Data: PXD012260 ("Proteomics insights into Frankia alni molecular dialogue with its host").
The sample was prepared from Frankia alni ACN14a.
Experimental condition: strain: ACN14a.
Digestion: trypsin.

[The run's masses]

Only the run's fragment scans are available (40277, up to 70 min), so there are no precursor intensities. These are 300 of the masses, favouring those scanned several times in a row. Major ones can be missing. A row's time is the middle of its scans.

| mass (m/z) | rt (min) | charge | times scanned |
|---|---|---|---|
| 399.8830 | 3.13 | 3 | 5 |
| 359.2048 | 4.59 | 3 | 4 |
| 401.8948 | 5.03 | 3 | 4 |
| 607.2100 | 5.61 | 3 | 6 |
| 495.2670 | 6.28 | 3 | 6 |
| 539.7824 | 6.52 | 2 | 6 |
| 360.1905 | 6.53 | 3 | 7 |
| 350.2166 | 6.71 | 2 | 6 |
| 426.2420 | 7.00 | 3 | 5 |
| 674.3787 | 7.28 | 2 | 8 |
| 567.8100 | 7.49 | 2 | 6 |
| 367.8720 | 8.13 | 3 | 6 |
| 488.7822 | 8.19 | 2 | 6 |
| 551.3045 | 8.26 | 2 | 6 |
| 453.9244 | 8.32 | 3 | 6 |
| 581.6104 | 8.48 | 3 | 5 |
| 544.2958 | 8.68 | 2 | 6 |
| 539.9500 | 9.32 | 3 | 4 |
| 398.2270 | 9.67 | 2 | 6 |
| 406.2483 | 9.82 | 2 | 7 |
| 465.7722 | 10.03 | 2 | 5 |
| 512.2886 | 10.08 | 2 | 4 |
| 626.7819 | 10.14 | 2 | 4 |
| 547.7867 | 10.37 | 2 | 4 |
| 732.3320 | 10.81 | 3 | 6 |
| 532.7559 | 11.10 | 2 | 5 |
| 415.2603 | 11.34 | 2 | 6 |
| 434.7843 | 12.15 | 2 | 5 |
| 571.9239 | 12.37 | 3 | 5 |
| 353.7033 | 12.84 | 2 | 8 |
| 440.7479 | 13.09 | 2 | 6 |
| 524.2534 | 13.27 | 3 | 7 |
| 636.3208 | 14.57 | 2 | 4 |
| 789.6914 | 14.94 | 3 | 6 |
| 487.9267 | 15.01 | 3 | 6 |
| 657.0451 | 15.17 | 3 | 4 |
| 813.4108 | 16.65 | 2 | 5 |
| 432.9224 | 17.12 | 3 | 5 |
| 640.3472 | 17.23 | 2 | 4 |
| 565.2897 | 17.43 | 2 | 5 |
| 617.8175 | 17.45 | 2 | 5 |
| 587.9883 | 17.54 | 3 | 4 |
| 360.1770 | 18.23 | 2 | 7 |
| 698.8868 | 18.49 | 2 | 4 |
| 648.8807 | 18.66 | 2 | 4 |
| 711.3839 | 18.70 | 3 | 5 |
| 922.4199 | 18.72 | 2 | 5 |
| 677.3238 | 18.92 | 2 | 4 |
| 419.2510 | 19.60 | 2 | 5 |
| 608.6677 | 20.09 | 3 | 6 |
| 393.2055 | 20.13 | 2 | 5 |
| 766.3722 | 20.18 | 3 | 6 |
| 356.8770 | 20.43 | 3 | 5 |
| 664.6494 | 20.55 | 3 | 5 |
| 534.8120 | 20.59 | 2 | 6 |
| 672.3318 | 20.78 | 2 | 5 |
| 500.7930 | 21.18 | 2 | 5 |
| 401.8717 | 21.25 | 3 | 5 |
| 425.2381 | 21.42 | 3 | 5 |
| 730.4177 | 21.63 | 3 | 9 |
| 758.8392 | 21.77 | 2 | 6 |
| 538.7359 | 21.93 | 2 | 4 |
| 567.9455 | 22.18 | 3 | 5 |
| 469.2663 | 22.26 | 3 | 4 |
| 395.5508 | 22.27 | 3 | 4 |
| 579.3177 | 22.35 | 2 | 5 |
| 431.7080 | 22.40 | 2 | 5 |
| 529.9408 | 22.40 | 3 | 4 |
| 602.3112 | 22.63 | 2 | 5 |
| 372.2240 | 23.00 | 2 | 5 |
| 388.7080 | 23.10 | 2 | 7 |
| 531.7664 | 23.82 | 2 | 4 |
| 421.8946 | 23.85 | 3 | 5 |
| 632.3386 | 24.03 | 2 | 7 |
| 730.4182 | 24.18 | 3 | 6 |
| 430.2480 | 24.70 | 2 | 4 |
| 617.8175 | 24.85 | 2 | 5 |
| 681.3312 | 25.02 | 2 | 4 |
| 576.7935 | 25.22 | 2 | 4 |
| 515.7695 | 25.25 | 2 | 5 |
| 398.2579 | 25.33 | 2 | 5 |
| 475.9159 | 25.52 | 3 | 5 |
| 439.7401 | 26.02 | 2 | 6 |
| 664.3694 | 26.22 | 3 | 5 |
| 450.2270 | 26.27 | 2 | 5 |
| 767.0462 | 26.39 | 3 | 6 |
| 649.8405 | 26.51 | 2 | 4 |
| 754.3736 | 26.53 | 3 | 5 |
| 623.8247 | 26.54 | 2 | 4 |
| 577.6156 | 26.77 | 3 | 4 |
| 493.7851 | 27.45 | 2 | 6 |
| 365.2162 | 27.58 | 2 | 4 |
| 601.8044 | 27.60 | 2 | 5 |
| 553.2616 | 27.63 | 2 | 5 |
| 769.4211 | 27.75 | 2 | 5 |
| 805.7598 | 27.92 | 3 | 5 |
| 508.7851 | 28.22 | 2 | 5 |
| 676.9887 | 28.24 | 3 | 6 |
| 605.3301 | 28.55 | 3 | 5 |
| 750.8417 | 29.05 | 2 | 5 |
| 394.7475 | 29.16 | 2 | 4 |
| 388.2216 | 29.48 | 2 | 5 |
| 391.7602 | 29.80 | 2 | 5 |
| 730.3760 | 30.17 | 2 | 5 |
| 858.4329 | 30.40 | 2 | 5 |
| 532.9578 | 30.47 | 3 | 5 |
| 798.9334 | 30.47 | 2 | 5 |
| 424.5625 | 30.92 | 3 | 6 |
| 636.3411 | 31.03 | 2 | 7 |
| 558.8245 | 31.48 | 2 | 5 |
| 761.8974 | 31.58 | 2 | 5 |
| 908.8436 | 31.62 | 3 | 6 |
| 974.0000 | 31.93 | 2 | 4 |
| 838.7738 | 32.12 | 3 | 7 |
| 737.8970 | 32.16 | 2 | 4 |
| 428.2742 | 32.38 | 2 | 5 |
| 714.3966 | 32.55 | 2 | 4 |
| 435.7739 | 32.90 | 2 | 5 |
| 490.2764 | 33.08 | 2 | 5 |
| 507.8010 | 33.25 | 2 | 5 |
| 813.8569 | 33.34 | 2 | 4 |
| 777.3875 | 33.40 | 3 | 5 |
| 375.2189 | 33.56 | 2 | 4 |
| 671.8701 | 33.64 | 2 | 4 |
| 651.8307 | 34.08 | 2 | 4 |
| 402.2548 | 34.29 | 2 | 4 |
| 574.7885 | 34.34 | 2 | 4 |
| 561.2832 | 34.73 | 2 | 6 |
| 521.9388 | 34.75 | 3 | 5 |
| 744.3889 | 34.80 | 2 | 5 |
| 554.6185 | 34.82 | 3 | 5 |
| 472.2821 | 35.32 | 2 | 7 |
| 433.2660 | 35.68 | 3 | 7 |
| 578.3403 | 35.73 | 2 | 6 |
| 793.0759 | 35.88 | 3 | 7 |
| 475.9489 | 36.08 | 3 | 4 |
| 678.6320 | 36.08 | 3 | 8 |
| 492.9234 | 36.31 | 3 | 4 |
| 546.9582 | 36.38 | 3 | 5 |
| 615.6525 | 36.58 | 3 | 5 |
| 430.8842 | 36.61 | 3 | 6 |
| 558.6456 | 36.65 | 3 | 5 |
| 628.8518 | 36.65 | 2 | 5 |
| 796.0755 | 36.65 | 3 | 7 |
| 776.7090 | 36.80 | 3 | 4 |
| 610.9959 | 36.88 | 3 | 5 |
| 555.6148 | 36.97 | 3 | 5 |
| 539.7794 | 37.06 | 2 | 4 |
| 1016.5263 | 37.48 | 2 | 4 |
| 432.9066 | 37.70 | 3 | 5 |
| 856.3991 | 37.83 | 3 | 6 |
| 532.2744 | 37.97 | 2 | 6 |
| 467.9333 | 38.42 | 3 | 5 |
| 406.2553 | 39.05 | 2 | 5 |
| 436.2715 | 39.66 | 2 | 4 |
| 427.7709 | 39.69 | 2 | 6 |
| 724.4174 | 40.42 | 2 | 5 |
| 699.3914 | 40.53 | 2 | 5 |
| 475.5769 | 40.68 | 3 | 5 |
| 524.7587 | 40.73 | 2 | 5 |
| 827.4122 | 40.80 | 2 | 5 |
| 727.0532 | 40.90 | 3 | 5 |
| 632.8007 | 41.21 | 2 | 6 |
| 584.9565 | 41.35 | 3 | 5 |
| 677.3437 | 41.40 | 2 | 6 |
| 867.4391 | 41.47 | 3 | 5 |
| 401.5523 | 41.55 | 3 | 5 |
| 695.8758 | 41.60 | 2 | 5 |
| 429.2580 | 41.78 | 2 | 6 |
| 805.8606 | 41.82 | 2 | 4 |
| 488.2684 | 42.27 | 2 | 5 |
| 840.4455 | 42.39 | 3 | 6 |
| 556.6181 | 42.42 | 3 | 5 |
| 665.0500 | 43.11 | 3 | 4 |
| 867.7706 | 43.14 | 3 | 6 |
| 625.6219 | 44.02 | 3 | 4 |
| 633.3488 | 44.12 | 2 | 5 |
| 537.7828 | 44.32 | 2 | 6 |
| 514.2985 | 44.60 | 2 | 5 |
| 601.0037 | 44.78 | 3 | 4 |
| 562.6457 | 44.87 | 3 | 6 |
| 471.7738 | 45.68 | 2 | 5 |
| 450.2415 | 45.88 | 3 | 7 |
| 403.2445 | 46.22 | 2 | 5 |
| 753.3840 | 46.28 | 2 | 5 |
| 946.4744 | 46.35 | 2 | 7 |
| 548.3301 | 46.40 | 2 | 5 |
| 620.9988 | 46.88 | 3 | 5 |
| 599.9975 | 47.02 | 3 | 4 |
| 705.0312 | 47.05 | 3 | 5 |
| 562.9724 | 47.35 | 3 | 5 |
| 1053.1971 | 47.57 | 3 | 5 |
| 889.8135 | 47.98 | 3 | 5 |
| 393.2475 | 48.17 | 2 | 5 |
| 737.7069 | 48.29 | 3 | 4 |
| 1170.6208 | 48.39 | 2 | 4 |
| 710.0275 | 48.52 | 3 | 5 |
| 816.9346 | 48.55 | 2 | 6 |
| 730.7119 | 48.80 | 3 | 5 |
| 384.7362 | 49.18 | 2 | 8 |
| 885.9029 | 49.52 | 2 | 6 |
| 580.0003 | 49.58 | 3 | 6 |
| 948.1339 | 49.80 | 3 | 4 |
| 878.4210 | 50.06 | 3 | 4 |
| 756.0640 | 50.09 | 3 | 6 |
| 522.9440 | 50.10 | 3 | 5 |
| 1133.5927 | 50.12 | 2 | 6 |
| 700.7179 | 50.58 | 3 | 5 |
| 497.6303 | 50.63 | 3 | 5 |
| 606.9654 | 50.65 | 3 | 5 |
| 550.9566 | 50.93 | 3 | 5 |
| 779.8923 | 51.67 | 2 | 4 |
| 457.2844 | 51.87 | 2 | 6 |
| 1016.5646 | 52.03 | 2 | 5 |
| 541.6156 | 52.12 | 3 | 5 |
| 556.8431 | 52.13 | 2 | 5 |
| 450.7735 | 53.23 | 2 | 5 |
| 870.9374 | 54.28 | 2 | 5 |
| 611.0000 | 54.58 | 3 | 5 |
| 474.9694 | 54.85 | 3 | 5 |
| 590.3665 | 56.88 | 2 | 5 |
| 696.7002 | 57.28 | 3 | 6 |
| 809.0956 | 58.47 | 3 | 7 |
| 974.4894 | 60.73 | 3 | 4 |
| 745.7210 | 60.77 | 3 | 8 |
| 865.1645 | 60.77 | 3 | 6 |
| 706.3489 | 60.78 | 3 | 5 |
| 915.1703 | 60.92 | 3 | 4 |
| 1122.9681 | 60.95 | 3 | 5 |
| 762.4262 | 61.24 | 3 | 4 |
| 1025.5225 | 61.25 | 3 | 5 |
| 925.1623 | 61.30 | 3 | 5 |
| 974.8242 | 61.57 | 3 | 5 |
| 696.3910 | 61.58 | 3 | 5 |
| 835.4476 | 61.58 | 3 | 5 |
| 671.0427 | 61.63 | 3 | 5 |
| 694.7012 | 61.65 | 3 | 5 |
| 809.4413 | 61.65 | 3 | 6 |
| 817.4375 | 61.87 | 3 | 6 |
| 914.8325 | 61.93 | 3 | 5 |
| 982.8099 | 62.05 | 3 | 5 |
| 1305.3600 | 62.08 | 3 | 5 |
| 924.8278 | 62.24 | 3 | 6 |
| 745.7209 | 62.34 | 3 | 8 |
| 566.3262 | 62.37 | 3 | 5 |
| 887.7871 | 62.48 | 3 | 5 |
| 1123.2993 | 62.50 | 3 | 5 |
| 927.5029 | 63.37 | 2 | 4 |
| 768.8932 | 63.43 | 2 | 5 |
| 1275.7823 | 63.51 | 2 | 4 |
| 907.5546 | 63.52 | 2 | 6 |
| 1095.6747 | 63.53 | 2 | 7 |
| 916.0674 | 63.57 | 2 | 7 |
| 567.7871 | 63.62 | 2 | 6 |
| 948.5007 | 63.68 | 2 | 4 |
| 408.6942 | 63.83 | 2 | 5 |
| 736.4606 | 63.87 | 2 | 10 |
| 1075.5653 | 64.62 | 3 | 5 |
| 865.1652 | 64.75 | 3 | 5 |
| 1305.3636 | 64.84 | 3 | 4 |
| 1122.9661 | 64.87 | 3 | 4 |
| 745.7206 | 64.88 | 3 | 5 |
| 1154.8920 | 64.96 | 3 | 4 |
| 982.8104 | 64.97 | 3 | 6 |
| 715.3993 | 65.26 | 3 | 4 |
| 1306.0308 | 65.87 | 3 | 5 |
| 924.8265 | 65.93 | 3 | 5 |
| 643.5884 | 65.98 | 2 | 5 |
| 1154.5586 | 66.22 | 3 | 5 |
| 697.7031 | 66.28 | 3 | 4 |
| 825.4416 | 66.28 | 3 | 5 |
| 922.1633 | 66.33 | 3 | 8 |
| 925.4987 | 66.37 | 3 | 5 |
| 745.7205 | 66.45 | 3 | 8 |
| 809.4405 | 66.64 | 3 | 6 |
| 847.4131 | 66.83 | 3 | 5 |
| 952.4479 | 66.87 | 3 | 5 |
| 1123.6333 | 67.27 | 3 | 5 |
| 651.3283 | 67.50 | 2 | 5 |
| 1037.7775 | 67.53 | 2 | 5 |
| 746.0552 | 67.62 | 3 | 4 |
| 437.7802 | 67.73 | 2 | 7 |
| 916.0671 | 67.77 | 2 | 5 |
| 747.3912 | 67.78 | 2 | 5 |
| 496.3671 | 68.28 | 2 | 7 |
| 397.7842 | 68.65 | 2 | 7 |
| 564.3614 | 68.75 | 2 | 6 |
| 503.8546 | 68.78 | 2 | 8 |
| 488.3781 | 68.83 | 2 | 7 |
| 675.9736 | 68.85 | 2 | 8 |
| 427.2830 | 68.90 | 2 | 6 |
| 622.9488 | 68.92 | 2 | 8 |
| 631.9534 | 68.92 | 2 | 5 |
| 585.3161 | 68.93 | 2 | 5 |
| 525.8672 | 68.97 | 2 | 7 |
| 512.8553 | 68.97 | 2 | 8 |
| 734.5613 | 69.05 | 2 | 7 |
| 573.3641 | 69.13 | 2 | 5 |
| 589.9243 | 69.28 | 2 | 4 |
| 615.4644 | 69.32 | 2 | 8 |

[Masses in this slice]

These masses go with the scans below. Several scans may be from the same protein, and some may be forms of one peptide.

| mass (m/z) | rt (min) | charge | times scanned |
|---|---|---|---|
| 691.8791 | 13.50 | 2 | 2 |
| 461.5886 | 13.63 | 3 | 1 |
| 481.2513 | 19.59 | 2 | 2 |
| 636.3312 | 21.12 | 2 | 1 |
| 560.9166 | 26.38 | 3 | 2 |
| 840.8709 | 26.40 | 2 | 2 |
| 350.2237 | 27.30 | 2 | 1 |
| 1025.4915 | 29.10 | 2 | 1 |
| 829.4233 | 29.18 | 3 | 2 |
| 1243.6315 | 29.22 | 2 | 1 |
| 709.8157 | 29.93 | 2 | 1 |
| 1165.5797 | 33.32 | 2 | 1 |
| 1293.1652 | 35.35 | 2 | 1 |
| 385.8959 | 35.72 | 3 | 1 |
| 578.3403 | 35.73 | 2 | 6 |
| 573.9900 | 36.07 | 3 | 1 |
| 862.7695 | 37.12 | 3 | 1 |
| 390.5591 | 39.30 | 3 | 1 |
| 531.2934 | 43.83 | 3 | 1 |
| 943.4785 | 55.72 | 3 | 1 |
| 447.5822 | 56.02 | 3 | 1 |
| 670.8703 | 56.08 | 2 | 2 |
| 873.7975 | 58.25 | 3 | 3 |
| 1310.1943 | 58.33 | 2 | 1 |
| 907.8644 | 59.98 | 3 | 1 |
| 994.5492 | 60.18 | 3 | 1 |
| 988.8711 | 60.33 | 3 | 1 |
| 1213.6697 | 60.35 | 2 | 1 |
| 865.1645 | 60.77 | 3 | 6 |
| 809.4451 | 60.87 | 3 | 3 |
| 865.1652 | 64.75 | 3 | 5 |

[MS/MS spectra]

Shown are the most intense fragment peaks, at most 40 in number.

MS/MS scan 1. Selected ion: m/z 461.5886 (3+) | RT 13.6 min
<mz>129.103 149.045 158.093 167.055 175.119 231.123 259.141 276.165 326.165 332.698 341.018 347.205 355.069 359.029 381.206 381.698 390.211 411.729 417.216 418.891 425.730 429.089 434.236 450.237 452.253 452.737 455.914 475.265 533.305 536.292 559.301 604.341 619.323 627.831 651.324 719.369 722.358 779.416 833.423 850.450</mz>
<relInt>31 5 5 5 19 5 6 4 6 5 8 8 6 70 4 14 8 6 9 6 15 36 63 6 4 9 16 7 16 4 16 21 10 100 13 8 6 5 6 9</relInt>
First choice: KHRLEDAVSATR [0.99]
From: Chaperonin GroEL 1 (groEL1, Q0RRL9)
What each peak is:
ion	m/z
y1-17	158.093
y1	175.119
y2-17	259.141
y2	276.165
b5(2+)	332.698
y3	347.205
b6-18(2+)	381.206
b6-17(2+)	381.698
b6(2+)	390.211
y11(3+)	418.891
b7(2+)	425.730
y4	434.236
p-17(3+)	455.914
b8(2+)	475.265
y5	533.305
int(HRLE)	536.292
y10(2+)	559.301
y6	604.341
y11-17(2+)	619.323
y11(2+)	627.831
y7	719.369
b6	779.416
b7-17	833.423
b7	850.450

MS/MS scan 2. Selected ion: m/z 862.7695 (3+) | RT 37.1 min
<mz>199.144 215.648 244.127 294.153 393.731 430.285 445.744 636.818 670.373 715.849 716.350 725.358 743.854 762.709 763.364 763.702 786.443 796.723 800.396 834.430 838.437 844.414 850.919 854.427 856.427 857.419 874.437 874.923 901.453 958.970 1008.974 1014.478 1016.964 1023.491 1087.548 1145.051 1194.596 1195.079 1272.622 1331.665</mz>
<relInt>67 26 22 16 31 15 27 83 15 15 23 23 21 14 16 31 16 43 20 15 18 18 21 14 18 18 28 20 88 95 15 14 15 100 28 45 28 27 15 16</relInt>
First choice: VVVDKEN(deam)TTIVDGGGEADAVADRVR [0.99]
From: Chaperonin GroEL 1 (groEL1, Q0RRL9)
What each peak is:
ion	m/z
b2	199.144
y3(2+)	215.648
int(DK)	244.127
y7(2+)	393.731
y3	430.285
y13(2+)	636.818
b6	670.373
y15(2+)	743.854
y22(3+)	763.702
y7	786.443
y23(3+)	796.723
y16(2+)	800.396
y17(2+)	850.919
y18(2+)	901.453
y19(2+)	958.970
y20-18(2+)	1014.478
y20(2+)	1023.491
y21(2+)	1087.548
y22(2+)	1145.051
y23(2+)	1194.596
y13	1272.622

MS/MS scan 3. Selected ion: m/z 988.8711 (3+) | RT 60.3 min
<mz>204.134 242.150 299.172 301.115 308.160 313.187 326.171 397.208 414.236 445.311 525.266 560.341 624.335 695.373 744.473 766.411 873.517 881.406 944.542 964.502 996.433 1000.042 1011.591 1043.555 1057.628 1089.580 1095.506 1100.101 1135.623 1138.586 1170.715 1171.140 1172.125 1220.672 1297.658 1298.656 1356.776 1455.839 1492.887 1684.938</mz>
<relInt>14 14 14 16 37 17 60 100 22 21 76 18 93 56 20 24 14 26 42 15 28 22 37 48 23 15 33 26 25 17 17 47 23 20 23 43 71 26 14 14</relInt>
First choice: (pyro)-QTIAQVAAISAQDTQVGELIAEAIDKIGK [0.99]
From: Chaperonin GroEL 1 (groEL1, Q0RRL9)
What each peak is:
ion	m/z
y2	204.134
int(VAA)	242.150
int(AQV)	299.172
b3-18	308.160
int(IAQ)	313.187
b3	326.171
b4	397.208
int(TIAQ)	414.236
y4	445.311
b5	525.266
y5	560.341
b6	624.335
b7	695.373
y7	744.473
b8	766.411
y8	873.517
y9	944.542
y19(2+)	1000.042
y20(2+)	1043.555
y10	1057.628
y21(2+)	1100.101
y22(2+)	1135.623
y11	1170.715
y23(2+)	1171.140
y24(2+)	1220.672
y13	1356.776
y14	1455.839
y16	1684.938

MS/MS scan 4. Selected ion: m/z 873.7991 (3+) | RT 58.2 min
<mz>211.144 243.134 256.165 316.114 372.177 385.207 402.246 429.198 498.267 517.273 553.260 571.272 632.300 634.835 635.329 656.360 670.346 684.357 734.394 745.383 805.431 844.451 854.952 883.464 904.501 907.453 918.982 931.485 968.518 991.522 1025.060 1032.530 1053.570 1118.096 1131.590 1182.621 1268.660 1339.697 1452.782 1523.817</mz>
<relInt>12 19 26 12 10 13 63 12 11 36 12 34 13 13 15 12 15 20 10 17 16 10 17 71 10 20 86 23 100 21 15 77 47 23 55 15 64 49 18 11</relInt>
First choice: AAIEEGIVAGGGAALAHVTSVLDDGLGR [0.99]
From: Chaperonin GroEL 1 (groEL1, Q0RRL9)
What each peak is:
ion	m/z
int(IE)	243.134
b3	256.165
int(EEG)	316.114
int(IEE)	372.177
b4	385.207
y4	402.246
int(IEEG)	429.198
y5	517.273
b6-18	553.260
b6	571.272
y6	632.300
y12(2+)	634.835
a7	656.360
y13(2+)	670.346
b7	684.357
y7	745.383
y8	844.451
y18(2+)	854.952
y19(2+)	883.464
y20(2+)	918.982
y9	931.485
y22(2+)	1025.060
y10	1032.530
y23(2+)	1053.570
y24(2+)	1118.096
y25(2+)	1182.621
y12	1268.660
y13	1339.697
y14	1452.782
y15	1523.817

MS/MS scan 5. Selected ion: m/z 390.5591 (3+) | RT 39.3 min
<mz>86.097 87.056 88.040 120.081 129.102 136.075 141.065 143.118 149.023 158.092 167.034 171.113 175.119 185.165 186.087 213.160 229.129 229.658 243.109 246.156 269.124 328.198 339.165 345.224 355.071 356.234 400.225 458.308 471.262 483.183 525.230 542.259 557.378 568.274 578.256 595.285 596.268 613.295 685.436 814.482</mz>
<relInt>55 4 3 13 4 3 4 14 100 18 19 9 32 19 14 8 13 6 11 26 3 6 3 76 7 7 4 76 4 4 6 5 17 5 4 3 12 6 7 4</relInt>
First choice: NAGLEGAVIVAR [0.99]
From: Chaperonin GroEL 1 (groEL1, Q0RRL9)
What each peak is:
ion	m/z
imm(L/I)	86.097
a1	87.056
int(GL-28)	143.118
a2	158.092
int(GL)	171.113
y1	175.119
int(VI-28)	185.165
b2	186.087
int(VI)	213.160
y2-17	229.129
y4(2+)	229.658
b3	243.109
y2	246.156
y3-17	328.198
b4-17	339.165
y3	345.224
y4	458.308
b6-17	525.230
b6	542.259
y5	557.378
b7-18	595.285
b7-17	596.268
b7	613.295
y7	685.436
y8	814.482

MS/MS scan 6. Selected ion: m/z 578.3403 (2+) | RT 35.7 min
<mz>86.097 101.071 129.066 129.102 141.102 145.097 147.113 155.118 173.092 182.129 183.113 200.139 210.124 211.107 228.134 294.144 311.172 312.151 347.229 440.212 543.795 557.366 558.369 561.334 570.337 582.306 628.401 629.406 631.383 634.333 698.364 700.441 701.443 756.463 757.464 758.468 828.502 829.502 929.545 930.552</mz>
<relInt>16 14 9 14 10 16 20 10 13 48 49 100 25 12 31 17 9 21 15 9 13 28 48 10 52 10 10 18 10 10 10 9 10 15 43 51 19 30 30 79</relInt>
First choice: QVTAGAAPLSLK [0.99]
From: Chaperonin GroEL 1 (groEL1, Q0RRL9)
What each peak is:
ion	m/z
imm(L/I)	86.097
a1	101.071
y1-18	129.102
y1	147.113
a2	200.139
b2-18	210.124
b2-17	211.107
b2	228.134
b3-18	311.172
b3-17	312.151
y3	347.229
b5-17	440.212
y5	557.366
y6	628.401
y8	756.463

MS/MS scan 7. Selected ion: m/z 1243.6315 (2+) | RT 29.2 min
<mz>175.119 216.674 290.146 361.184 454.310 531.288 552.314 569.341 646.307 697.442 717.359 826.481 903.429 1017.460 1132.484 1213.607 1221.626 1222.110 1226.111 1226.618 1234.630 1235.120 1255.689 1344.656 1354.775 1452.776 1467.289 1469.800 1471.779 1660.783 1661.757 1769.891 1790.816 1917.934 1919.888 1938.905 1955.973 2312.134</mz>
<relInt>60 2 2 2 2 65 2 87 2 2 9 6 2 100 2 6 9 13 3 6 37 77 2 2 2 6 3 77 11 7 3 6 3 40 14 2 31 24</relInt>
First choice: RVVVDKENTTIVDGGGEADAVADR [0.99]
From: Chaperonin GroEL 1 (groEL1, Q0RRL9)
What each peak is:
ion	m/z
y1	175.119
y2	290.146
y3	361.184
b4	454.310
y5	531.288
b5-17	552.314
b5	569.341
y6	646.307
b6	697.442
y7	717.359
b7	826.481
y9	903.429
y11	1017.460
y12	1132.484
p-18(2+)	1234.630
p-17(2+)	1235.120
b11	1255.689
y14	1344.656
b12	1354.775
b13-17	1452.776
b13	1469.800
y17	1660.783
b17	1769.891
y19	1917.934
b19	1955.973
b23	2312.134

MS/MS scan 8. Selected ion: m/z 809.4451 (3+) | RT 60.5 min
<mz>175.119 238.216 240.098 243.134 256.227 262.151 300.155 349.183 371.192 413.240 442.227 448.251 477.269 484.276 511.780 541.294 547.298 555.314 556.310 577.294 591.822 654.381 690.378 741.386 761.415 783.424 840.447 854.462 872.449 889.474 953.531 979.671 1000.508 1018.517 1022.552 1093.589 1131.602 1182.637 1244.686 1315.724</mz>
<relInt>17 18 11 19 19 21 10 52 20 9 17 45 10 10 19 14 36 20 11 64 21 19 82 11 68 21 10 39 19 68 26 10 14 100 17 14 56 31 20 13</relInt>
First choice: LGIEAAVEAVSAALLEQAIEVSSR [0.99]
From: Chaperonin GroEL 1 (groEL1, Q0RRL9)
What each peak is:
ion	m/z
y1	175.119
int(IE)	243.134
y2	262.151
int(GIE)	300.155
y3	349.183
int(LEQ)	371.192
b4	413.240
int(LEQA)	442.227
y4	448.251
b5	484.276
b6	555.314
y5	577.294
b7	654.381
y6	690.378
y7	761.415
b8	783.424
b9	854.462
y8-17	872.449
y8	889.474
b10	953.531
y9-18	1000.508
y9	1018.517
b11-18	1022.552
b12-18	1093.589
y10	1131.602
b13	1182.637
y11	1244.686
y12	1315.724

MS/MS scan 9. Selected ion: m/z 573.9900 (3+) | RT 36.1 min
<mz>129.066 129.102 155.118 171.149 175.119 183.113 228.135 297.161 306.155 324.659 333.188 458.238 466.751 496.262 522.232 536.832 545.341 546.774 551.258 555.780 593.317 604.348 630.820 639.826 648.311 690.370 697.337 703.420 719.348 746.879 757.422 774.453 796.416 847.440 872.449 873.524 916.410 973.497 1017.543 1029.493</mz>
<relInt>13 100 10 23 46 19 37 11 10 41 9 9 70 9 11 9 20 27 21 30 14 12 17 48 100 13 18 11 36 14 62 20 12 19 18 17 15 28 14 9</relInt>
First choice: KTFQVVAVKAPGFGDR [0.99]
From: Chaperonin GroEL 1 (groEL1, Q0RRL9)
What each peak is:
ion	m/z
y1	175.119
y6(2+)	324.659
b10(2+)	536.832
y5	551.258
b5	604.348
y6	648.311
b6	703.420
y7	719.348
b7-17	757.422
b7	774.453
y8	847.440
b8	873.524
y10	1017.543
Probably co-isolated: GAVVDPAHTDPDVLGTR (3+), giving b2 129.066, b3 228.135, y3 333.188, y5 545.341, y8 872.449, y9 973.497

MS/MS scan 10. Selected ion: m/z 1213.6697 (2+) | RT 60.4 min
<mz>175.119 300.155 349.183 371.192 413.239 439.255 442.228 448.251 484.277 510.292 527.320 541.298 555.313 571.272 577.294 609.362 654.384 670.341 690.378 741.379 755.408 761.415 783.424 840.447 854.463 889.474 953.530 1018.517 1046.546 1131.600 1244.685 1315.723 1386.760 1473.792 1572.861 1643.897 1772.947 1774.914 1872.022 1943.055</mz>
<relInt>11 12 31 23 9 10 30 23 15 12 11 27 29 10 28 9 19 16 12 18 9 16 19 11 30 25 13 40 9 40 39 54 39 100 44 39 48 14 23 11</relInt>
The same neutral mass as scan 8, at another charge and at about the same time. Shared peaks include that scan's y5, y6, y7, y8, y9, y10, y11 and y12.
First choice: LGIEAAVEAVSAALLEQAIEVSSR [0.90]
From: Chaperonin GroEL 1 (groEL1, Q0RRL9)
What each peak is:
ion	m/z
y1	175.119
int(GIE)	300.155
y3	349.183
int(LEQ)	371.192
b4	413.239
int(LEQA)	442.228
y4	448.251
b5	484.277
a6	527.320
b6	555.313
y5	577.294
b7	654.384
y6	690.378
y7	761.415
b8	783.424
b9	854.463
y8	889.474
b10	953.530
y9	1018.517
y10	1131.600
y11	1244.685
y12	1315.723
y13	1386.760
y14	1473.792
y15	1572.861
y16	1643.897
y17	1772.947
y18	1872.022
y19	1943.055

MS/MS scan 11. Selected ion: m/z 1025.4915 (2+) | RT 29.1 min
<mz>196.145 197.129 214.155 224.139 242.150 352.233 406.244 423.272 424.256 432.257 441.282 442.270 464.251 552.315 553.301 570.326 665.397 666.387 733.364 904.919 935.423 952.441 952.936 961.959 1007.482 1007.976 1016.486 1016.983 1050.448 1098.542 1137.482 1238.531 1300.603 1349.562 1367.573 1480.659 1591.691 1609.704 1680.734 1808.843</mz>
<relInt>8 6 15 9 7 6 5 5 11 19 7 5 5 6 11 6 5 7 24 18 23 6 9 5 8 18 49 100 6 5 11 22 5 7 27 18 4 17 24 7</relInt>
First choice: QLKAEIETSDSDWDREK [0.99]
From: Chaperonin GroEL 1 (groEL1, Q0RRL9)
What each peak is:
ion	m/z
a2	214.155
b2-18	224.139
b2	242.150
b3-18	352.233
b4-18	423.272
b4-17	424.256
y3	432.257
b4	441.282
int(LKAE)	442.270
b5-18	552.315
b5-17	553.301
b5	570.326
b6-18	665.397
b6-17	666.387
y5	733.364
y15(2+)	904.919
y7	935.423
b16(2+)	952.441
b16(2+)+i	952.936
p-18(2+)	1016.486
p-17(2+)	1016.983
y8	1050.448
b10-17	1098.542
y9	1137.482
y10	1238.531
b12-17	1300.603
y11-18	1349.562
y11	1367.573
y12	1480.659
y13-18	1591.691
y13	1609.704
y14	1680.734
y15	1808.843

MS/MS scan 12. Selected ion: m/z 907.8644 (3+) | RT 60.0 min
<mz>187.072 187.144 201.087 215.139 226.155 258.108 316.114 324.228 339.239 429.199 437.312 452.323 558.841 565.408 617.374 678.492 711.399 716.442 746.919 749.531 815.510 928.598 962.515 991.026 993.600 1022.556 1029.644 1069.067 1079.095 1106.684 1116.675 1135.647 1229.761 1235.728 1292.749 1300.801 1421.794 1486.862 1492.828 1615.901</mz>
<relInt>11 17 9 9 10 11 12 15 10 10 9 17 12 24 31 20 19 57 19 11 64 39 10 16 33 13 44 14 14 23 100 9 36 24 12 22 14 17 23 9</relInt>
First choice: KPLLIIAEDIEGEALSTLVVNSIRK [0.99]
From: Chaperonin GroEL 1 (groEL1, Q0RRL9)
What each peak is:
ion	m/z
int(EG)	187.072
int(TL-28)	187.144
int(AE)	201.087
int(TL)	215.139
b2	226.155
int(GEA)	258.108
int(AED)	316.114
int(PLL)	324.228
b3	339.239
int(IAED)	429.199
int(PLLI)	437.312
b4	452.323
y10(2+)	558.841
b5	565.408
y5	617.374
b6	678.492
b13(2+)	711.399
y6	716.442
b14(2+)	746.919
b7	749.531
y7	815.510
y8	928.598
b9	993.600
y19(2+)	1022.556
y9	1029.644
y20(2+)	1079.095
b10	1106.684
y10	1116.675
y11	1229.761
b11	1235.728
b12	1292.749
y12	1300.801
b13	1421.794
y14	1486.862
b14	1492.828
y15	1615.901

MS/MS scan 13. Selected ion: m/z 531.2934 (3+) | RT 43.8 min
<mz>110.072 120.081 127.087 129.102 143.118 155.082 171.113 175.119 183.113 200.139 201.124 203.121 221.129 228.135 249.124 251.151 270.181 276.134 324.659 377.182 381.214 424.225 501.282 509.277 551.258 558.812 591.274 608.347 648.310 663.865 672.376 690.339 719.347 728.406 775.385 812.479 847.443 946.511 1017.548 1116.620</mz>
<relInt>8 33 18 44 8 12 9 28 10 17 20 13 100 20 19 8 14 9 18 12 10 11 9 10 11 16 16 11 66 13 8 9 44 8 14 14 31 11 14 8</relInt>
Relative to scan 9, the neutral mass is about 128.09 Da lighter. Shared peaks include scan 9's y1, y5, y6, y6(2+), y7, y8 and y10.
First choice: TFQVVAVKAPGFGDR [0.99]
From: Chaperonin GroEL 1 (groEL1, Q0RRL9)
What each peak is:
ion	m/z
imm(F)	120.081
int(PG-28)	127.087
int(VA-28)	143.118
int(PG)	155.082
int(VA)	171.113
y1	175.119
int(KA)	200.139
a2	221.129
int(QV)	228.135
b2	249.124
int(VVA)	270.181
y5(2+)	276.134
y6(2+)	324.659
b3	377.182
y8(2+)	424.225
y10(2+)	509.277
y5	551.258
y11(2+)	558.812
y12(2+)	608.347
y6	648.310
y13-17(2+)	663.865
y13(2+)	672.376
y7	719.347
y8	847.443
y9	946.511
y10	1017.548
y11	1116.620

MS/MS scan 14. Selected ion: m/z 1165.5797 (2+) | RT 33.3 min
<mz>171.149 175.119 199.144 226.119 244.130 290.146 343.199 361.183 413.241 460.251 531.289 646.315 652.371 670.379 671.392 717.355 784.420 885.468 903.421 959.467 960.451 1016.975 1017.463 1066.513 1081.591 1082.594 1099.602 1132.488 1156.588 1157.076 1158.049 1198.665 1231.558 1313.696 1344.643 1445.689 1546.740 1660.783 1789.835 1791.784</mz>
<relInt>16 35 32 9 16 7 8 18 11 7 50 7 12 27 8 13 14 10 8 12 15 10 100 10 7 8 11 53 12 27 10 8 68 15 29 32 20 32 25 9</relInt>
Against scan 7, the neutral mass is about 156.10 Da lighter. Recurring here: scan 7's y5, y6, y7, y9, y11, y12, y14 and y17. Shifted by that mass: scan 7's b5 to 413.241 (b4 here), b7 to 670.379 (b6 here), b11 to 1099.602 (b10 here), b12 to 1198.665 (b11 here), b13 to 1313.696 (b12 here).
First choice: VVVDKENTTIVDGGGEADAVADR [0.99]
From: Chaperonin GroEL 1 (groEL1, Q0RRL9)
What each peak is:
ion	m/z
a2	171.149
y1	175.119
b2	199.144
int(DK)	244.130
y2	290.146
int(VDK)	343.199
y3	361.183
b4	413.241
y4	460.251
y5	531.289
y6	646.315
b6-18	652.371
b6	670.379
y7	717.355
b7	784.420
b8	885.468
y9	903.421
y19(2+)	959.467
y20(2+)	1016.975
y11	1017.463
y21(2+)	1066.513
b10-18	1081.591
b10-18+i	1082.594
b10	1099.602
y12	1132.488
p-17(2+)	1157.076
b11	1198.665
y13	1231.558
b12	1313.696
y14	1344.643
y15	1445.689
y16	1546.740
y17	1660.783
y18	1789.835

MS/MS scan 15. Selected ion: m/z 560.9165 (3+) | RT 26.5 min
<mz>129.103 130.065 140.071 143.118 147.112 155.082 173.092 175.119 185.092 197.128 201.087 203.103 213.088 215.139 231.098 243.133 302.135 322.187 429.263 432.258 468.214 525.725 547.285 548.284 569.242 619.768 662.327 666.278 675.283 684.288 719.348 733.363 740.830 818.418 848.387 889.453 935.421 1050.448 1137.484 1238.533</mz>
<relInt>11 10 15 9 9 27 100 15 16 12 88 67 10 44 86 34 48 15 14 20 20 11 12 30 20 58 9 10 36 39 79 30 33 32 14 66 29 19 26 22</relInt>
Against scan 11, the neutral mass is about 369.24 Da lighter. Recurring here: scan 11's y3, y5, y7, y8, y9 and y10. Moved by the same mass: scan 11's b5 to 201.087 (b2 here).
First choice: AEIETSDSDWDREK [0.99]
From: Chaperonin GroEL 1 (groEL1, Q0RRL9)
What each peak is:
ion	m/z
y1-18	129.103
y1	147.112
a2	173.092
b2	201.087
int(ET-28)	203.103
int(ET-18)	213.088
int(EI-28)	215.139
int(ET)	231.098
int(EI)	243.133
y3	432.258
y7(2+)	468.214
y8(2+)	525.725
y4	547.285
y9(2+)	569.242
y10(2+)	619.768
y11-18(2+)	675.283
y11(2+)	684.288
y5	733.363
y12(2+)	740.830
y6	848.387
y7	935.421
y8	1050.448
y9	1137.484
y10	1238.533

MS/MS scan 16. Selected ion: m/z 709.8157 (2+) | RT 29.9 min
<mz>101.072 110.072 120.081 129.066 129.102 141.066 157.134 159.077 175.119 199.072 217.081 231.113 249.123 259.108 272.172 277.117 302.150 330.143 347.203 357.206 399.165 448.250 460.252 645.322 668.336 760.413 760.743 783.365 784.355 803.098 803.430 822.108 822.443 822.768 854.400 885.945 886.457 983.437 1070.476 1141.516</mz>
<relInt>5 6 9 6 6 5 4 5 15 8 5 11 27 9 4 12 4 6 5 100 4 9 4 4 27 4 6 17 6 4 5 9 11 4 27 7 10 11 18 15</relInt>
First choice: EFASEADGYTATR as its M+1 isotope [0.99]
From: Isocitrate lyase (aceA, Q0RN85)
What each peak is:
ion	m/z
imm(F)	120.081
int(AS-18)	141.066
int(AS)	159.077
y1	175.119
int(SE-18)	199.072
int(SE)	217.081
a2	249.123
b2-18	259.108
b2	277.117
b3-18	330.143
y3	347.203
y4	448.250
y6	668.336
y7	783.365
y8	854.400
y9	983.437
y10	1070.476
y11	1141.516

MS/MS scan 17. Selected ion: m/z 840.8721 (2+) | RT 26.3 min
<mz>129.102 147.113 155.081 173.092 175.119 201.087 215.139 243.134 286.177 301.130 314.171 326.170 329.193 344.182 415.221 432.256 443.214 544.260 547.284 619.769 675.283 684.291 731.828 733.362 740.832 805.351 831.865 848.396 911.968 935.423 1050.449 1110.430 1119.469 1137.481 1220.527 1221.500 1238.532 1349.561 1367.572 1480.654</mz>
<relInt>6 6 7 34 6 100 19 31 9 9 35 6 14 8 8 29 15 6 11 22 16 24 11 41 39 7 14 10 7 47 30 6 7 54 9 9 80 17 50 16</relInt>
Same neutral mass as scan 15, in a different charge state and at about the same time. Recurring here: that scan's y6, y7, y8, y9, y10, y10(2+), y11(2+) and y12(2+).
First choice: AEIETSDSDWDREK [0.99]
From: Chaperonin GroEL 1 (groEL1, Q0RRL9)
What each peak is:
ion	m/z
y1-18	129.102
y1	147.113
a2	173.092
b2	201.087
int(EI-28)	215.139
int(EI)	243.134
a3	286.177
b3	314.171
int(IET-18)	326.170
int(IET)	344.182
a4	415.221
y3	432.256
b4	443.214
b5	544.260
y4	547.284
y10(2+)	619.769
y11-18(2+)	675.283
y11(2+)	684.291
y12-18(2+)	731.828
y5	733.362
y12(2+)	740.832
y13(2+)	805.351
p-18(2+)	831.865
y6	848.396
y7	935.423
y8	1050.449
y9-18	1119.469
y9	1137.481
y10-18	1220.527
y10-17	1221.500
y10	1238.532
y11-18	1349.561
y11	1367.572
y12	1480.654

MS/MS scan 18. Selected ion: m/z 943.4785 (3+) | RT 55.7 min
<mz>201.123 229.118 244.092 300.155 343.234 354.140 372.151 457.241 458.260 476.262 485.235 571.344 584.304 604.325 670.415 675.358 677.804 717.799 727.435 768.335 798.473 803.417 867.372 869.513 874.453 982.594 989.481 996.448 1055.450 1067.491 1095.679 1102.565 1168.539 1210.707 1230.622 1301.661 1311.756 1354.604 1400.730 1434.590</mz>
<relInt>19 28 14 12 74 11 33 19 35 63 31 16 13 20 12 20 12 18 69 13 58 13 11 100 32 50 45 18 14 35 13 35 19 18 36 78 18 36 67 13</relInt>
First choice: DLAPGHGYNAATGEYTDLIAAGVIDPVK [0.99]
From: Chaperonin GroEL 1 (groEL1, Q0RRL9)
What each peak is:
ion	m/z
a2	201.123
b2	229.118
b3	300.155
y3	343.234
y4	458.260
y5	571.344
y6	670.415
b14(2+)	677.804
y7	727.435
y8	798.473
b17(2+)	867.372
y9	869.513
y10	982.594
b10	996.448
b11	1067.491
y11	1095.679
b12	1168.539
y12	1210.707
y13	1311.756
b14	1354.604

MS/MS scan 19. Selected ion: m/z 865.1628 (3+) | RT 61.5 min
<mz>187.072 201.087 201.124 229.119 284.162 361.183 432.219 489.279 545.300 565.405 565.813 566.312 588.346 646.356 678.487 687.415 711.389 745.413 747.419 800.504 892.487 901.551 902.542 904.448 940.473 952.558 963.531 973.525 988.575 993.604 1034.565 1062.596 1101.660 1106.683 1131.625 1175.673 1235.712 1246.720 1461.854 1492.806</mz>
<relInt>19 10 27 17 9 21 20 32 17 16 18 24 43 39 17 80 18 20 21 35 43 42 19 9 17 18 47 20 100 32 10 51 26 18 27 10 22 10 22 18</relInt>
Relative to scan 12, the neutral mass is about 128.10 Da lighter. The peaks in common include that scan's b5, b6, b9, b10, b11, b13(2+) and b14. Moved by the same mass: scan 12's y5 to 489.279 (y4 here), y6 to 588.346 (y5 here), y7 to 687.415 (y6 here), y8 to 800.504 (y7 here), y9 to 901.551 (y8 here).
First choice: KPLLIIAEDIEGEALSTLVVNSIR [0.99]
From: Chaperonin GroEL 1 (groEL1, Q0RRL9)
What each peak is:
ion	m/z
int(EG)	187.072
int(AE)	201.087
int(LS)	201.124
int(DI)	229.119
y4	489.279
b5	565.405
y5	588.346
b6	678.487
y6	687.415
b13(2+)	711.389
y7	800.504
y8	901.551
y9	988.575
b9	993.604
y20-18(2+)	1062.596
y10	1101.660
b10	1106.683
y22-18(2+)	1175.673
b11	1235.712
b14	1492.806

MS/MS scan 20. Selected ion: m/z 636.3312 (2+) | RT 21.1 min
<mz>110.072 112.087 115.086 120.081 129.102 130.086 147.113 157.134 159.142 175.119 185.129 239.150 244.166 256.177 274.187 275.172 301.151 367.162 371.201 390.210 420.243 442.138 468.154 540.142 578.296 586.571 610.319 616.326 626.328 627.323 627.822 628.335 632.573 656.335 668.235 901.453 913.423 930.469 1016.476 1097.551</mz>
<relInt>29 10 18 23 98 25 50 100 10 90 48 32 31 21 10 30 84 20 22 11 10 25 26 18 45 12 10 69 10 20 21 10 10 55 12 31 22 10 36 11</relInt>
First choice: VRDGVEPC(cam)IAR [0.99]
From: Isocitrate lyase (aceA, Q0RN85)
What each peak is:
ion	m/z
imm(R-17)	112.087
y1	175.119
b2-17	239.150
b2	256.177
b3	371.201
y5	616.326
p-18(2+)	627.323
p-17(2+)	627.822
b6	656.335
y8	901.453
b8	913.423
y9	1016.476
b10	1097.551

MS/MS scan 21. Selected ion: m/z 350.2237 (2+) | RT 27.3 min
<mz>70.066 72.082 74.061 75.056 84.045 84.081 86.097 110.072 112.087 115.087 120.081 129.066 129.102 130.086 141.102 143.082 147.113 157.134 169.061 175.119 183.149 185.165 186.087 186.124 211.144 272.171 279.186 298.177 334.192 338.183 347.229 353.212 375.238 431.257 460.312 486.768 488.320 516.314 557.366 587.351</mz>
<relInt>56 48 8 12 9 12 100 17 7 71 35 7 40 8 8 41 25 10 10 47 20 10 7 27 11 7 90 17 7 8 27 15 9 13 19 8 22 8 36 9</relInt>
Relative to scan 6, the neutral mass is about 456.23 Da lighter. The peaks in common include scan 6's y1, y3 and y5.
First choice: AAPLSLK [0.95]
From: Chaperonin GroEL 1 (groEL1, Q0RRL9)
What each peak is:
ion	m/z
imm(P)	70.066
imm(K-17)	84.081
imm(L/I)	86.097
a2	115.087
y1-18	129.102
y1-17	130.086
b2	143.082
y1	147.113
int(PL-28)	183.149
int(PL)	211.144
y5(2+)	279.186
int(PLS)	298.177
y3	347.229
y4	460.312
y5	557.366

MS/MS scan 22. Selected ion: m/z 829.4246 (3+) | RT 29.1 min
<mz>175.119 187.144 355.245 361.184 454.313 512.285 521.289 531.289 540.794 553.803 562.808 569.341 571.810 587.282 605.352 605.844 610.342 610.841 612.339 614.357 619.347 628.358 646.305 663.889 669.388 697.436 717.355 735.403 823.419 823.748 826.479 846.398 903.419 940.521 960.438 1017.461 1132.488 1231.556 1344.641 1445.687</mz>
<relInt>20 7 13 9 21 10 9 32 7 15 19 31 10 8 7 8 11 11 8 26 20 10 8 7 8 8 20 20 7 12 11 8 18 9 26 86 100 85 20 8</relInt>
Same neutral mass as scan 7, at another charge and at about the same time. Shared peaks include that scan's y1, y3, y5, y7, y9, y11, y12 and y14.
First choice: RVVVDKENTTIVDGGGEADAVADR [0.99]
From: Chaperonin GroEL 1 (groEL1, Q0RRL9)
What each peak is:
ion	m/z
y1	175.119
b3	355.245
y3	361.184
b4	454.313
b9-18(2+)	512.285
b9(2+)	521.289
y5	531.289
b10-18(2+)	562.808
b5	569.341
b10(2+)	571.810
b11-18(2+)	619.347
b11(2+)	628.358
b6	697.436
y7	717.355
b13(2+)	735.403
p-18(3+)	823.419
p-17(3+)	823.748
b7	826.479
y8	846.398
y9	903.419
b8	940.521
y10	960.438
y11	1017.461
y12	1132.488
y13	1231.556
y14	1344.641
y15	1445.687

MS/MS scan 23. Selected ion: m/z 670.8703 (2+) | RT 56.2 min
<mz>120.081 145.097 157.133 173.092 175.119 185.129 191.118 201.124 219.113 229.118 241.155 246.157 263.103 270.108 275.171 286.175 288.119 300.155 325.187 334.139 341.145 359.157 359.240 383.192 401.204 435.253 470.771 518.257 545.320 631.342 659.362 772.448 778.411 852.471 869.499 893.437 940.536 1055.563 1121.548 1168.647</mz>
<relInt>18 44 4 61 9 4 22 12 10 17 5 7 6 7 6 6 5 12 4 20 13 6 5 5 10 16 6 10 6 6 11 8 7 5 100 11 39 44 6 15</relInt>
First choice: TALDAPLNWIAR [0.99]
From: Chaperonin GroEL 1 (groEL1, Q0RRL9)
What each peak is:
ion	m/z
a2	145.097
int(AL-28)	157.133
b2	173.092
y1	175.119
int(AL)	185.129
int(LD-28)	201.124
int(LD)	229.118
y2	246.157
b3	286.175
int(ALD)	300.155
int(PLN)	325.187
y3	359.240
b4-18	383.192
b4	401.204
y7(2+)	435.253
y8(2+)	470.771
y4	545.320
y5	659.362
y6	772.448
b8-18	778.411
y7-17	852.471
y7	869.499
y8	940.536
y9	1055.563
y10	1168.647

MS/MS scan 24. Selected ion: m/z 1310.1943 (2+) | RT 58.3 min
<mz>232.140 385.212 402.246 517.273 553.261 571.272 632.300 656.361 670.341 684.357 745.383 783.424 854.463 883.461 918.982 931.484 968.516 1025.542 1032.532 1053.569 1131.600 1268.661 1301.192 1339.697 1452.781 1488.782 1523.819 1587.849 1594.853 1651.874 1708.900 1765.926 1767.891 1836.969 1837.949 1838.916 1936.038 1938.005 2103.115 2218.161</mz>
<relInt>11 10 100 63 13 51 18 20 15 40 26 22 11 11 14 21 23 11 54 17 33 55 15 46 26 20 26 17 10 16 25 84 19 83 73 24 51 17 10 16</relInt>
Same neutral mass as scan 4, at another charge and at about the same time. Shared peaks include that scan's y10, y12, y13, y14, y15, y19(2+), y20(2+) and y23(2+).
First choice: AAIEEGIVAGGGAALAHVTSVLDDGLGR [0.99]
From: Chaperonin GroEL 1 (groEL1, Q0RRL9)
What each peak is:
ion	m/z
y2	232.140
b4	385.212
y4	402.246
y5	517.273
b6-18	553.261
b6	571.272
y6	632.300
a7	656.361
b7	684.357
y7	745.383
b8	783.424
b9	854.463
y19(2+)	883.461
y20(2+)	918.982
y9	931.484
y10	1032.532
y23(2+)	1053.569
y11	1131.600
y12	1268.661
p-18(2+)	1301.192
y13	1339.697
y14	1452.781
b17	1488.782
y15	1523.819
b18	1587.849
y16	1594.853
y17	1651.874
y18	1708.900
y19	1765.926
y20	1836.969
y21	1936.038
b23	2103.115

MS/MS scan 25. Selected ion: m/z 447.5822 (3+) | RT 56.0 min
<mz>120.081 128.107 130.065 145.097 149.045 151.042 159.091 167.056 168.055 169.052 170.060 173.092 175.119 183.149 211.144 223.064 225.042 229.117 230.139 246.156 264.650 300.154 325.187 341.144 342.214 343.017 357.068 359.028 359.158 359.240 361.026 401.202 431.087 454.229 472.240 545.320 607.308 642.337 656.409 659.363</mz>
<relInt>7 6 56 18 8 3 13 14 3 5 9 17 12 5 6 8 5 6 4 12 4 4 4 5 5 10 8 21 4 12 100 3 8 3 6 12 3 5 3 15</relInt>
Same neutral mass as scan 23, in a different charge state and at about the same time. Recurring here: that scan's b2, b4, y1, y2, y3, y4 and y5.
First choice: TALDAPLNWIAR [0.99]
From: Chaperonin GroEL 1 (groEL1, Q0RRL9)
What each peak is:
ion	m/z
a2	145.097
imm(W)	159.091
b2	173.092
y1	175.119
y2	246.156
y4-17(2+)	264.650
int(ALD)	300.154
int(PLN)	325.187
y3-17	342.214
y3	359.240
b4	401.202
b5-18	454.229
b5	472.240
y4	545.320
y5-17	642.337
y5	659.363

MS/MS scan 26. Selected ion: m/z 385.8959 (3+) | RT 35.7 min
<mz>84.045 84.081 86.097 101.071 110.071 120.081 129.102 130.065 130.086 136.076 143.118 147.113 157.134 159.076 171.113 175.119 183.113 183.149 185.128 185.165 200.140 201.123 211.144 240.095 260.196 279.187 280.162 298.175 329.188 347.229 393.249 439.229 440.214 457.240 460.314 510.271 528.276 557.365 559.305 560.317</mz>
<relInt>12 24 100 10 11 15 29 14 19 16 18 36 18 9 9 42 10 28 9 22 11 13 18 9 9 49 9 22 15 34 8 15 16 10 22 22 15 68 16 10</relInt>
The same neutral mass as scan 6, in a different charge state and at about the same time. The peaks in common include that scan's y1, y3 and y5.
First choice: QVTAGAAPLSLK [0.99]
From: Chaperonin GroEL 1 (groEL1, Q0RRL9)
What each peak is:
ion	m/z
imm(Q-17)	84.045
imm(K-17)	84.081
imm(L/I)	86.097
a1	101.071
y1-18	129.102
y1-17	130.086
y1	147.113
int(VT-18)	183.113
int(PL-28)	183.149
a2	200.140
int(VT)	201.123
int(PL)	211.144
y2	260.196
y5(2+)	279.187
int(PLS)	298.175
y3	347.229
b5-18	439.229
b5-17	440.214
b5	457.240
y4	460.314
b6-18	510.271
b6	528.276
y5	557.365

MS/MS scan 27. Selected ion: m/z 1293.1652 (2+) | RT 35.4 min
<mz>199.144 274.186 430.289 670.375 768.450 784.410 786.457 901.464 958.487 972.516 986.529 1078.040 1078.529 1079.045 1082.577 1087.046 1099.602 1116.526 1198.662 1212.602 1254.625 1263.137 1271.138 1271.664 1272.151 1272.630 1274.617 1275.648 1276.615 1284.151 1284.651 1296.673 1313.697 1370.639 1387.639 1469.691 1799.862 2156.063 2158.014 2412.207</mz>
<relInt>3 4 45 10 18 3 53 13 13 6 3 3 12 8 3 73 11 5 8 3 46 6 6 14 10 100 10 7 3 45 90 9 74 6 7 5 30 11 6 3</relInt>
Relative to scan 2, the neutral mass is about 0.97 Da lighter. Shared peaks include scan 2's b2, b6, y3, y7, y13 and y18(2+). Moved by the same mass, divided by the ion's charge: scan 2's y19(2+) to 958.487, y21(2+) to 1087.046.
First choice: VVVDKENTTIVDGGGEADAVADRVR [0.99]
From: Chaperonin GroEL 1 (groEL1, Q0RRL9)
What each peak is:
ion	m/z
b2	199.144
y2	274.186
y3	430.289
b6	670.375
y7-18	768.450
b7	784.410
y7	786.457
y18(2+)	901.464
y19(2+)	958.487
y9	972.516
b9	986.529
y21-18(2+)	1078.040
b22(2+)	1078.529
b10-17	1082.577
y21(2+)	1087.046
b10	1099.602
b11	1198.662
y13-18	1254.625
y13	1272.630
p-18(2+)	1284.151
p-17(2+)	1284.651
b12-17	1296.673
b12	1313.697
y14-17	1370.639
y14	1387.639
y15-17	1469.691
b18	1799.862
b22	2156.063

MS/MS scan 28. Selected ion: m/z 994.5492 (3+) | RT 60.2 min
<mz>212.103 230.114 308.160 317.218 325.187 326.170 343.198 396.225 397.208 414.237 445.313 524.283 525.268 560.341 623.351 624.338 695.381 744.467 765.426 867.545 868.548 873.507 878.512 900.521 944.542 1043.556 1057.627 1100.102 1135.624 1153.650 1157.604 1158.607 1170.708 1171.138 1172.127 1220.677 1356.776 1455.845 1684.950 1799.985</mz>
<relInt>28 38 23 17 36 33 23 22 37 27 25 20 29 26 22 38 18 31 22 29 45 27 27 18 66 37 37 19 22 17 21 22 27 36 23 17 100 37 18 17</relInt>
Against scan 3, the neutral mass is about 17.03 Da heavier. Shared peaks include that scan's y13, y14, y16, y20(2+), y21(2+), y22(2+), y23(2+) and y24(2+). Moved by the same mass: that scan's b3 to 343.198, b4 to 414.237.
First choice: QTIAQVAAISAQDTQVGELIAEAIDKIGK [0.90]
From: Chaperonin GroEL 1 (groEL1, Q0RRL9)
What each peak is:
ion	m/z
b2-18	212.103
b2	230.114
y3	317.218
b3-18	325.187
b3-17	326.170
b3	343.198
b4-18	396.225
b4-17	397.208
b4	414.237
y4	445.313
b5-18	524.283
b5-17	525.268
y5	560.341
b6-18	623.351
b6-17	624.338
b7-17	695.381
y7	744.467
b8-18	765.426
y8	873.507
b9-18	878.512
y9	944.542
y20(2+)	1043.556
y10	1057.627
y21(2+)	1100.102
y22(2+)	1135.624
y11	1170.708
y23(2+)	1171.138
y24(2+)	1220.677
y13	1356.776
y14	1455.845
y16	1684.950
y17	1799.985

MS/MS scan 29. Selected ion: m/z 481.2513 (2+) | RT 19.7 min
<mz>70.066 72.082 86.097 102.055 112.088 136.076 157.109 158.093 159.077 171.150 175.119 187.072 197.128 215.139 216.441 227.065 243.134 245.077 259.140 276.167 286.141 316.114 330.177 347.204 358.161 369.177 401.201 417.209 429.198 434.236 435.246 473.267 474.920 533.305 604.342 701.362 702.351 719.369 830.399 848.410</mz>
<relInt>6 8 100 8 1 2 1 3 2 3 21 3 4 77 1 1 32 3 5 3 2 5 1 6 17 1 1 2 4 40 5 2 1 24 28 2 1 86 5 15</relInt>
Compared with scan 1, the neutral mass is about 421.26 Da lighter. Shared peaks include scan 1's y1, y2, y3, y4, y5, y6 and y7. Moved by the same mass: that scan's b6 to 358.161 (b3 here), b7 to 429.198 (b4 here).
First choice: LEDAVSATR [0.99]
From: Chaperonin GroEL 1 (groEL1, Q0RRL9)
What each peak is:
ion	m/z
imm(V)	72.082
imm(L/I)	86.097
imm(E)	102.055
imm(R-17)	112.088
y1-18	157.109
y1-17	158.093
int(SA)	159.077
y1	175.119
int(DA)	187.072
a2	215.139
int(ED-18)	227.065
b2	243.134
int(ED)	245.077
y2-17	259.140
y2	276.167
int(DAV)	286.141
int(EDA)	316.114
y3-17	330.177
y3	347.204
b3	358.161
a4	401.201
y4-17	417.209
b4	429.198
y4	434.236
y5	533.305
y6	604.342
y7-18	701.362
y7	719.369
y8-18	830.399
y8	848.410

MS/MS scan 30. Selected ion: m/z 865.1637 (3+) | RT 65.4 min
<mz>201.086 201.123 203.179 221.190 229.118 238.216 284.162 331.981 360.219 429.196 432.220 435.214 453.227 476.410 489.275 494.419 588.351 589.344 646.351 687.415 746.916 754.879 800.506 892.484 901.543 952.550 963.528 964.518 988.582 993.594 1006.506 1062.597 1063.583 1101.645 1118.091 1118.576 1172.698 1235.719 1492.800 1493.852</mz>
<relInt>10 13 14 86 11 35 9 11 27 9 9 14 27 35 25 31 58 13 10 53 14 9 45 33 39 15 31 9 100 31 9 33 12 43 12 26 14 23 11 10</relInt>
Same precursor as scan 19, but 4 min later. Recurring here: scan 19's b14, y4, y5, y6, y7, y8, y9 and y10.
First choice: KPLLIIAEDIEGEALSTLVVNSIR [0.90]
From: Chaperonin GroEL 1 (groEL1, Q0RRL9)
What each peak is:
ion	m/z
int(AE)	201.086
int(LS)	201.123
int(DI)	229.118
int(IAED)	429.196
y4	489.275
y5	588.351
y6	687.415
b14(2+)	746.916
y7	800.506
y8	901.543
y9	988.582
b9	993.594
y20-18(2+)	1062.597
y10	1101.645
y11	1172.698
b11	1235.719
b14	1492.800

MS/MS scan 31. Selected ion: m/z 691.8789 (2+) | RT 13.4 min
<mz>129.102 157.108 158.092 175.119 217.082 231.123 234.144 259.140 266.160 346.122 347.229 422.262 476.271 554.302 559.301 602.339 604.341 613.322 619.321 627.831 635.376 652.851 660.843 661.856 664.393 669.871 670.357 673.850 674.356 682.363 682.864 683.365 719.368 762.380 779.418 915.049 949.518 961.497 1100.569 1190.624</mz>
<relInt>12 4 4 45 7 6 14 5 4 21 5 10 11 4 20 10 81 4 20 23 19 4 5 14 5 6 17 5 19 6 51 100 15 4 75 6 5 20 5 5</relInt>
The same neutral mass as scan 1, at another charge and at about the same time. Shared peaks include scan 1's b6, y1, y6, y7, y10(2+) and y11(2+).
First choice: KHRLEDAVSATR [0.99]
From: Chaperonin GroEL 1 (groEL1, Q0RRL9)
What each peak is:
ion	m/z
y1-18	157.108
y1-17	158.092
y1	175.119
y2-17	259.140
b2	266.160
b3	422.262
b10(2+)	554.302
y10(2+)	559.301
y6	604.341
y11-17(2+)	619.321
y11(2+)	627.831
b5	664.393
p-18(2+)	682.864
p-17(2+)	683.365
y7	719.368
b6-17	762.380
b6	779.418
b8	949.518
y9	961.497
y10-17	1100.569
b11-18	1190.624

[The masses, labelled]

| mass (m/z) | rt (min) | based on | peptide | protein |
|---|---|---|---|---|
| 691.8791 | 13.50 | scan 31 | KHRLEDAVSATR | groEL1 |
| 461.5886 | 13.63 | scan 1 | KHRLEDAVSATR | groEL1 |
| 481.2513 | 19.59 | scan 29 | LEDAVSATR | groEL1 |
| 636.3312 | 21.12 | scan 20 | VRDGVEPC(cam)IAR | aceA |
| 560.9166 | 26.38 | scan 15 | AEIETSDSDWDREK | groEL1 |
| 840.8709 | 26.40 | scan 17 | AEIETSDSDWDREK | groEL1 |
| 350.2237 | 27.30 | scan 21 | AAPLSLK | groEL1 |
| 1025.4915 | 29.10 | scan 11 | QLKAEIETSDSDWDREK | groEL1 |
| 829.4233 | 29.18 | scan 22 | RVVVDKENTTIVDGGGEADAVADR | groEL1 |
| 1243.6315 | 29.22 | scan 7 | RVVVDKENTTIVDGGGEADAVADR | groEL1 |
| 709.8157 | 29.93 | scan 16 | EFASEADGYTATR as its M+1 isotope | aceA |
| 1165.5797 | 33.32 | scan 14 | VVVDKENTTIVDGGGEADAVADR | groEL1 |
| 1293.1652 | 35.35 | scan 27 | VVVDKENTTIVDGGGEADAVADRVR | groEL1 |
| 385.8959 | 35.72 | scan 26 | QVTAGAAPLSLK | groEL1 |
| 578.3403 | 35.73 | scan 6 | QVTAGAAPLSLK | groEL1 |
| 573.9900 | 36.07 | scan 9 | KTFQVVAVKAPGFGDR | groEL1 |
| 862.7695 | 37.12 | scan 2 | VVVDKEN(deam)TTIVDGGGEADAVADRVR | groEL1 |
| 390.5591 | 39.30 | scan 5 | NAGLEGAVIVAR | groEL1 |
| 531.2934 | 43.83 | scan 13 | TFQVVAVKAPGFGDR | groEL1 |
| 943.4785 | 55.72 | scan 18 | DLAPGHGYNAATGEYTDLIAAGVIDPVK | groEL1 |
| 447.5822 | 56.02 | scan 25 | TALDAPLNWIAR | groEL1 |
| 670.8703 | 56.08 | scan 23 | TALDAPLNWIAR | groEL1 |
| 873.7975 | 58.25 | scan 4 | AAIEEGIVAGGGAALAHVTSVLDDGLGR | groEL1 |
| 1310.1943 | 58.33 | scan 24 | AAIEEGIVAGGGAALAHVTSVLDDGLGR | groEL1 |
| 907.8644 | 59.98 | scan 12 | KPLLIIAEDIEGEALSTLVVNSIRK | groEL1 |
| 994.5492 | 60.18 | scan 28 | QTIAQVAAISAQDTQVGELIAEAIDKIGK | groEL1 |
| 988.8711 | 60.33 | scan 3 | (pyro)-QTIAQVAAISAQDTQVGELIAEAIDKIGK | groEL1 |
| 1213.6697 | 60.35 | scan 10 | LGIEAAVEAVSAALLEQAIEVSSR | groEL1 |
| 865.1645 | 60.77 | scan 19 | KPLLIIAEDIEGEALSTLVVNSIR | groEL1 |
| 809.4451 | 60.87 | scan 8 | LGIEAAVEAVSAALLEQAIEVSSR | groEL1 |
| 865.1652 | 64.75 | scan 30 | KPLLIIAEDIEGEALSTLVVNSIR | groEL1 |

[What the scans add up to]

- Scans 1, 2, 3, 4, 5, 6, 7, 8, 9, 10, 11, 12, 13, 14, 15, 17, 18, 19, 21, 22, 23, 24, 25, 26, 27, 28, 29, 30 and 31: 19 peptides of Chaperonin GroEL 1 (groEL1, Q0RRL9). These scans cover residues 105-169, 243-282, 320-362, 391-430, 443-466 and 469-496 of its 550 residues.
- Scans 16 and 20: 2 peptides of Isocitrate lyase (aceA, Q0RN85). These scans cover residues 299-309 and 418-430 of its 474 residues.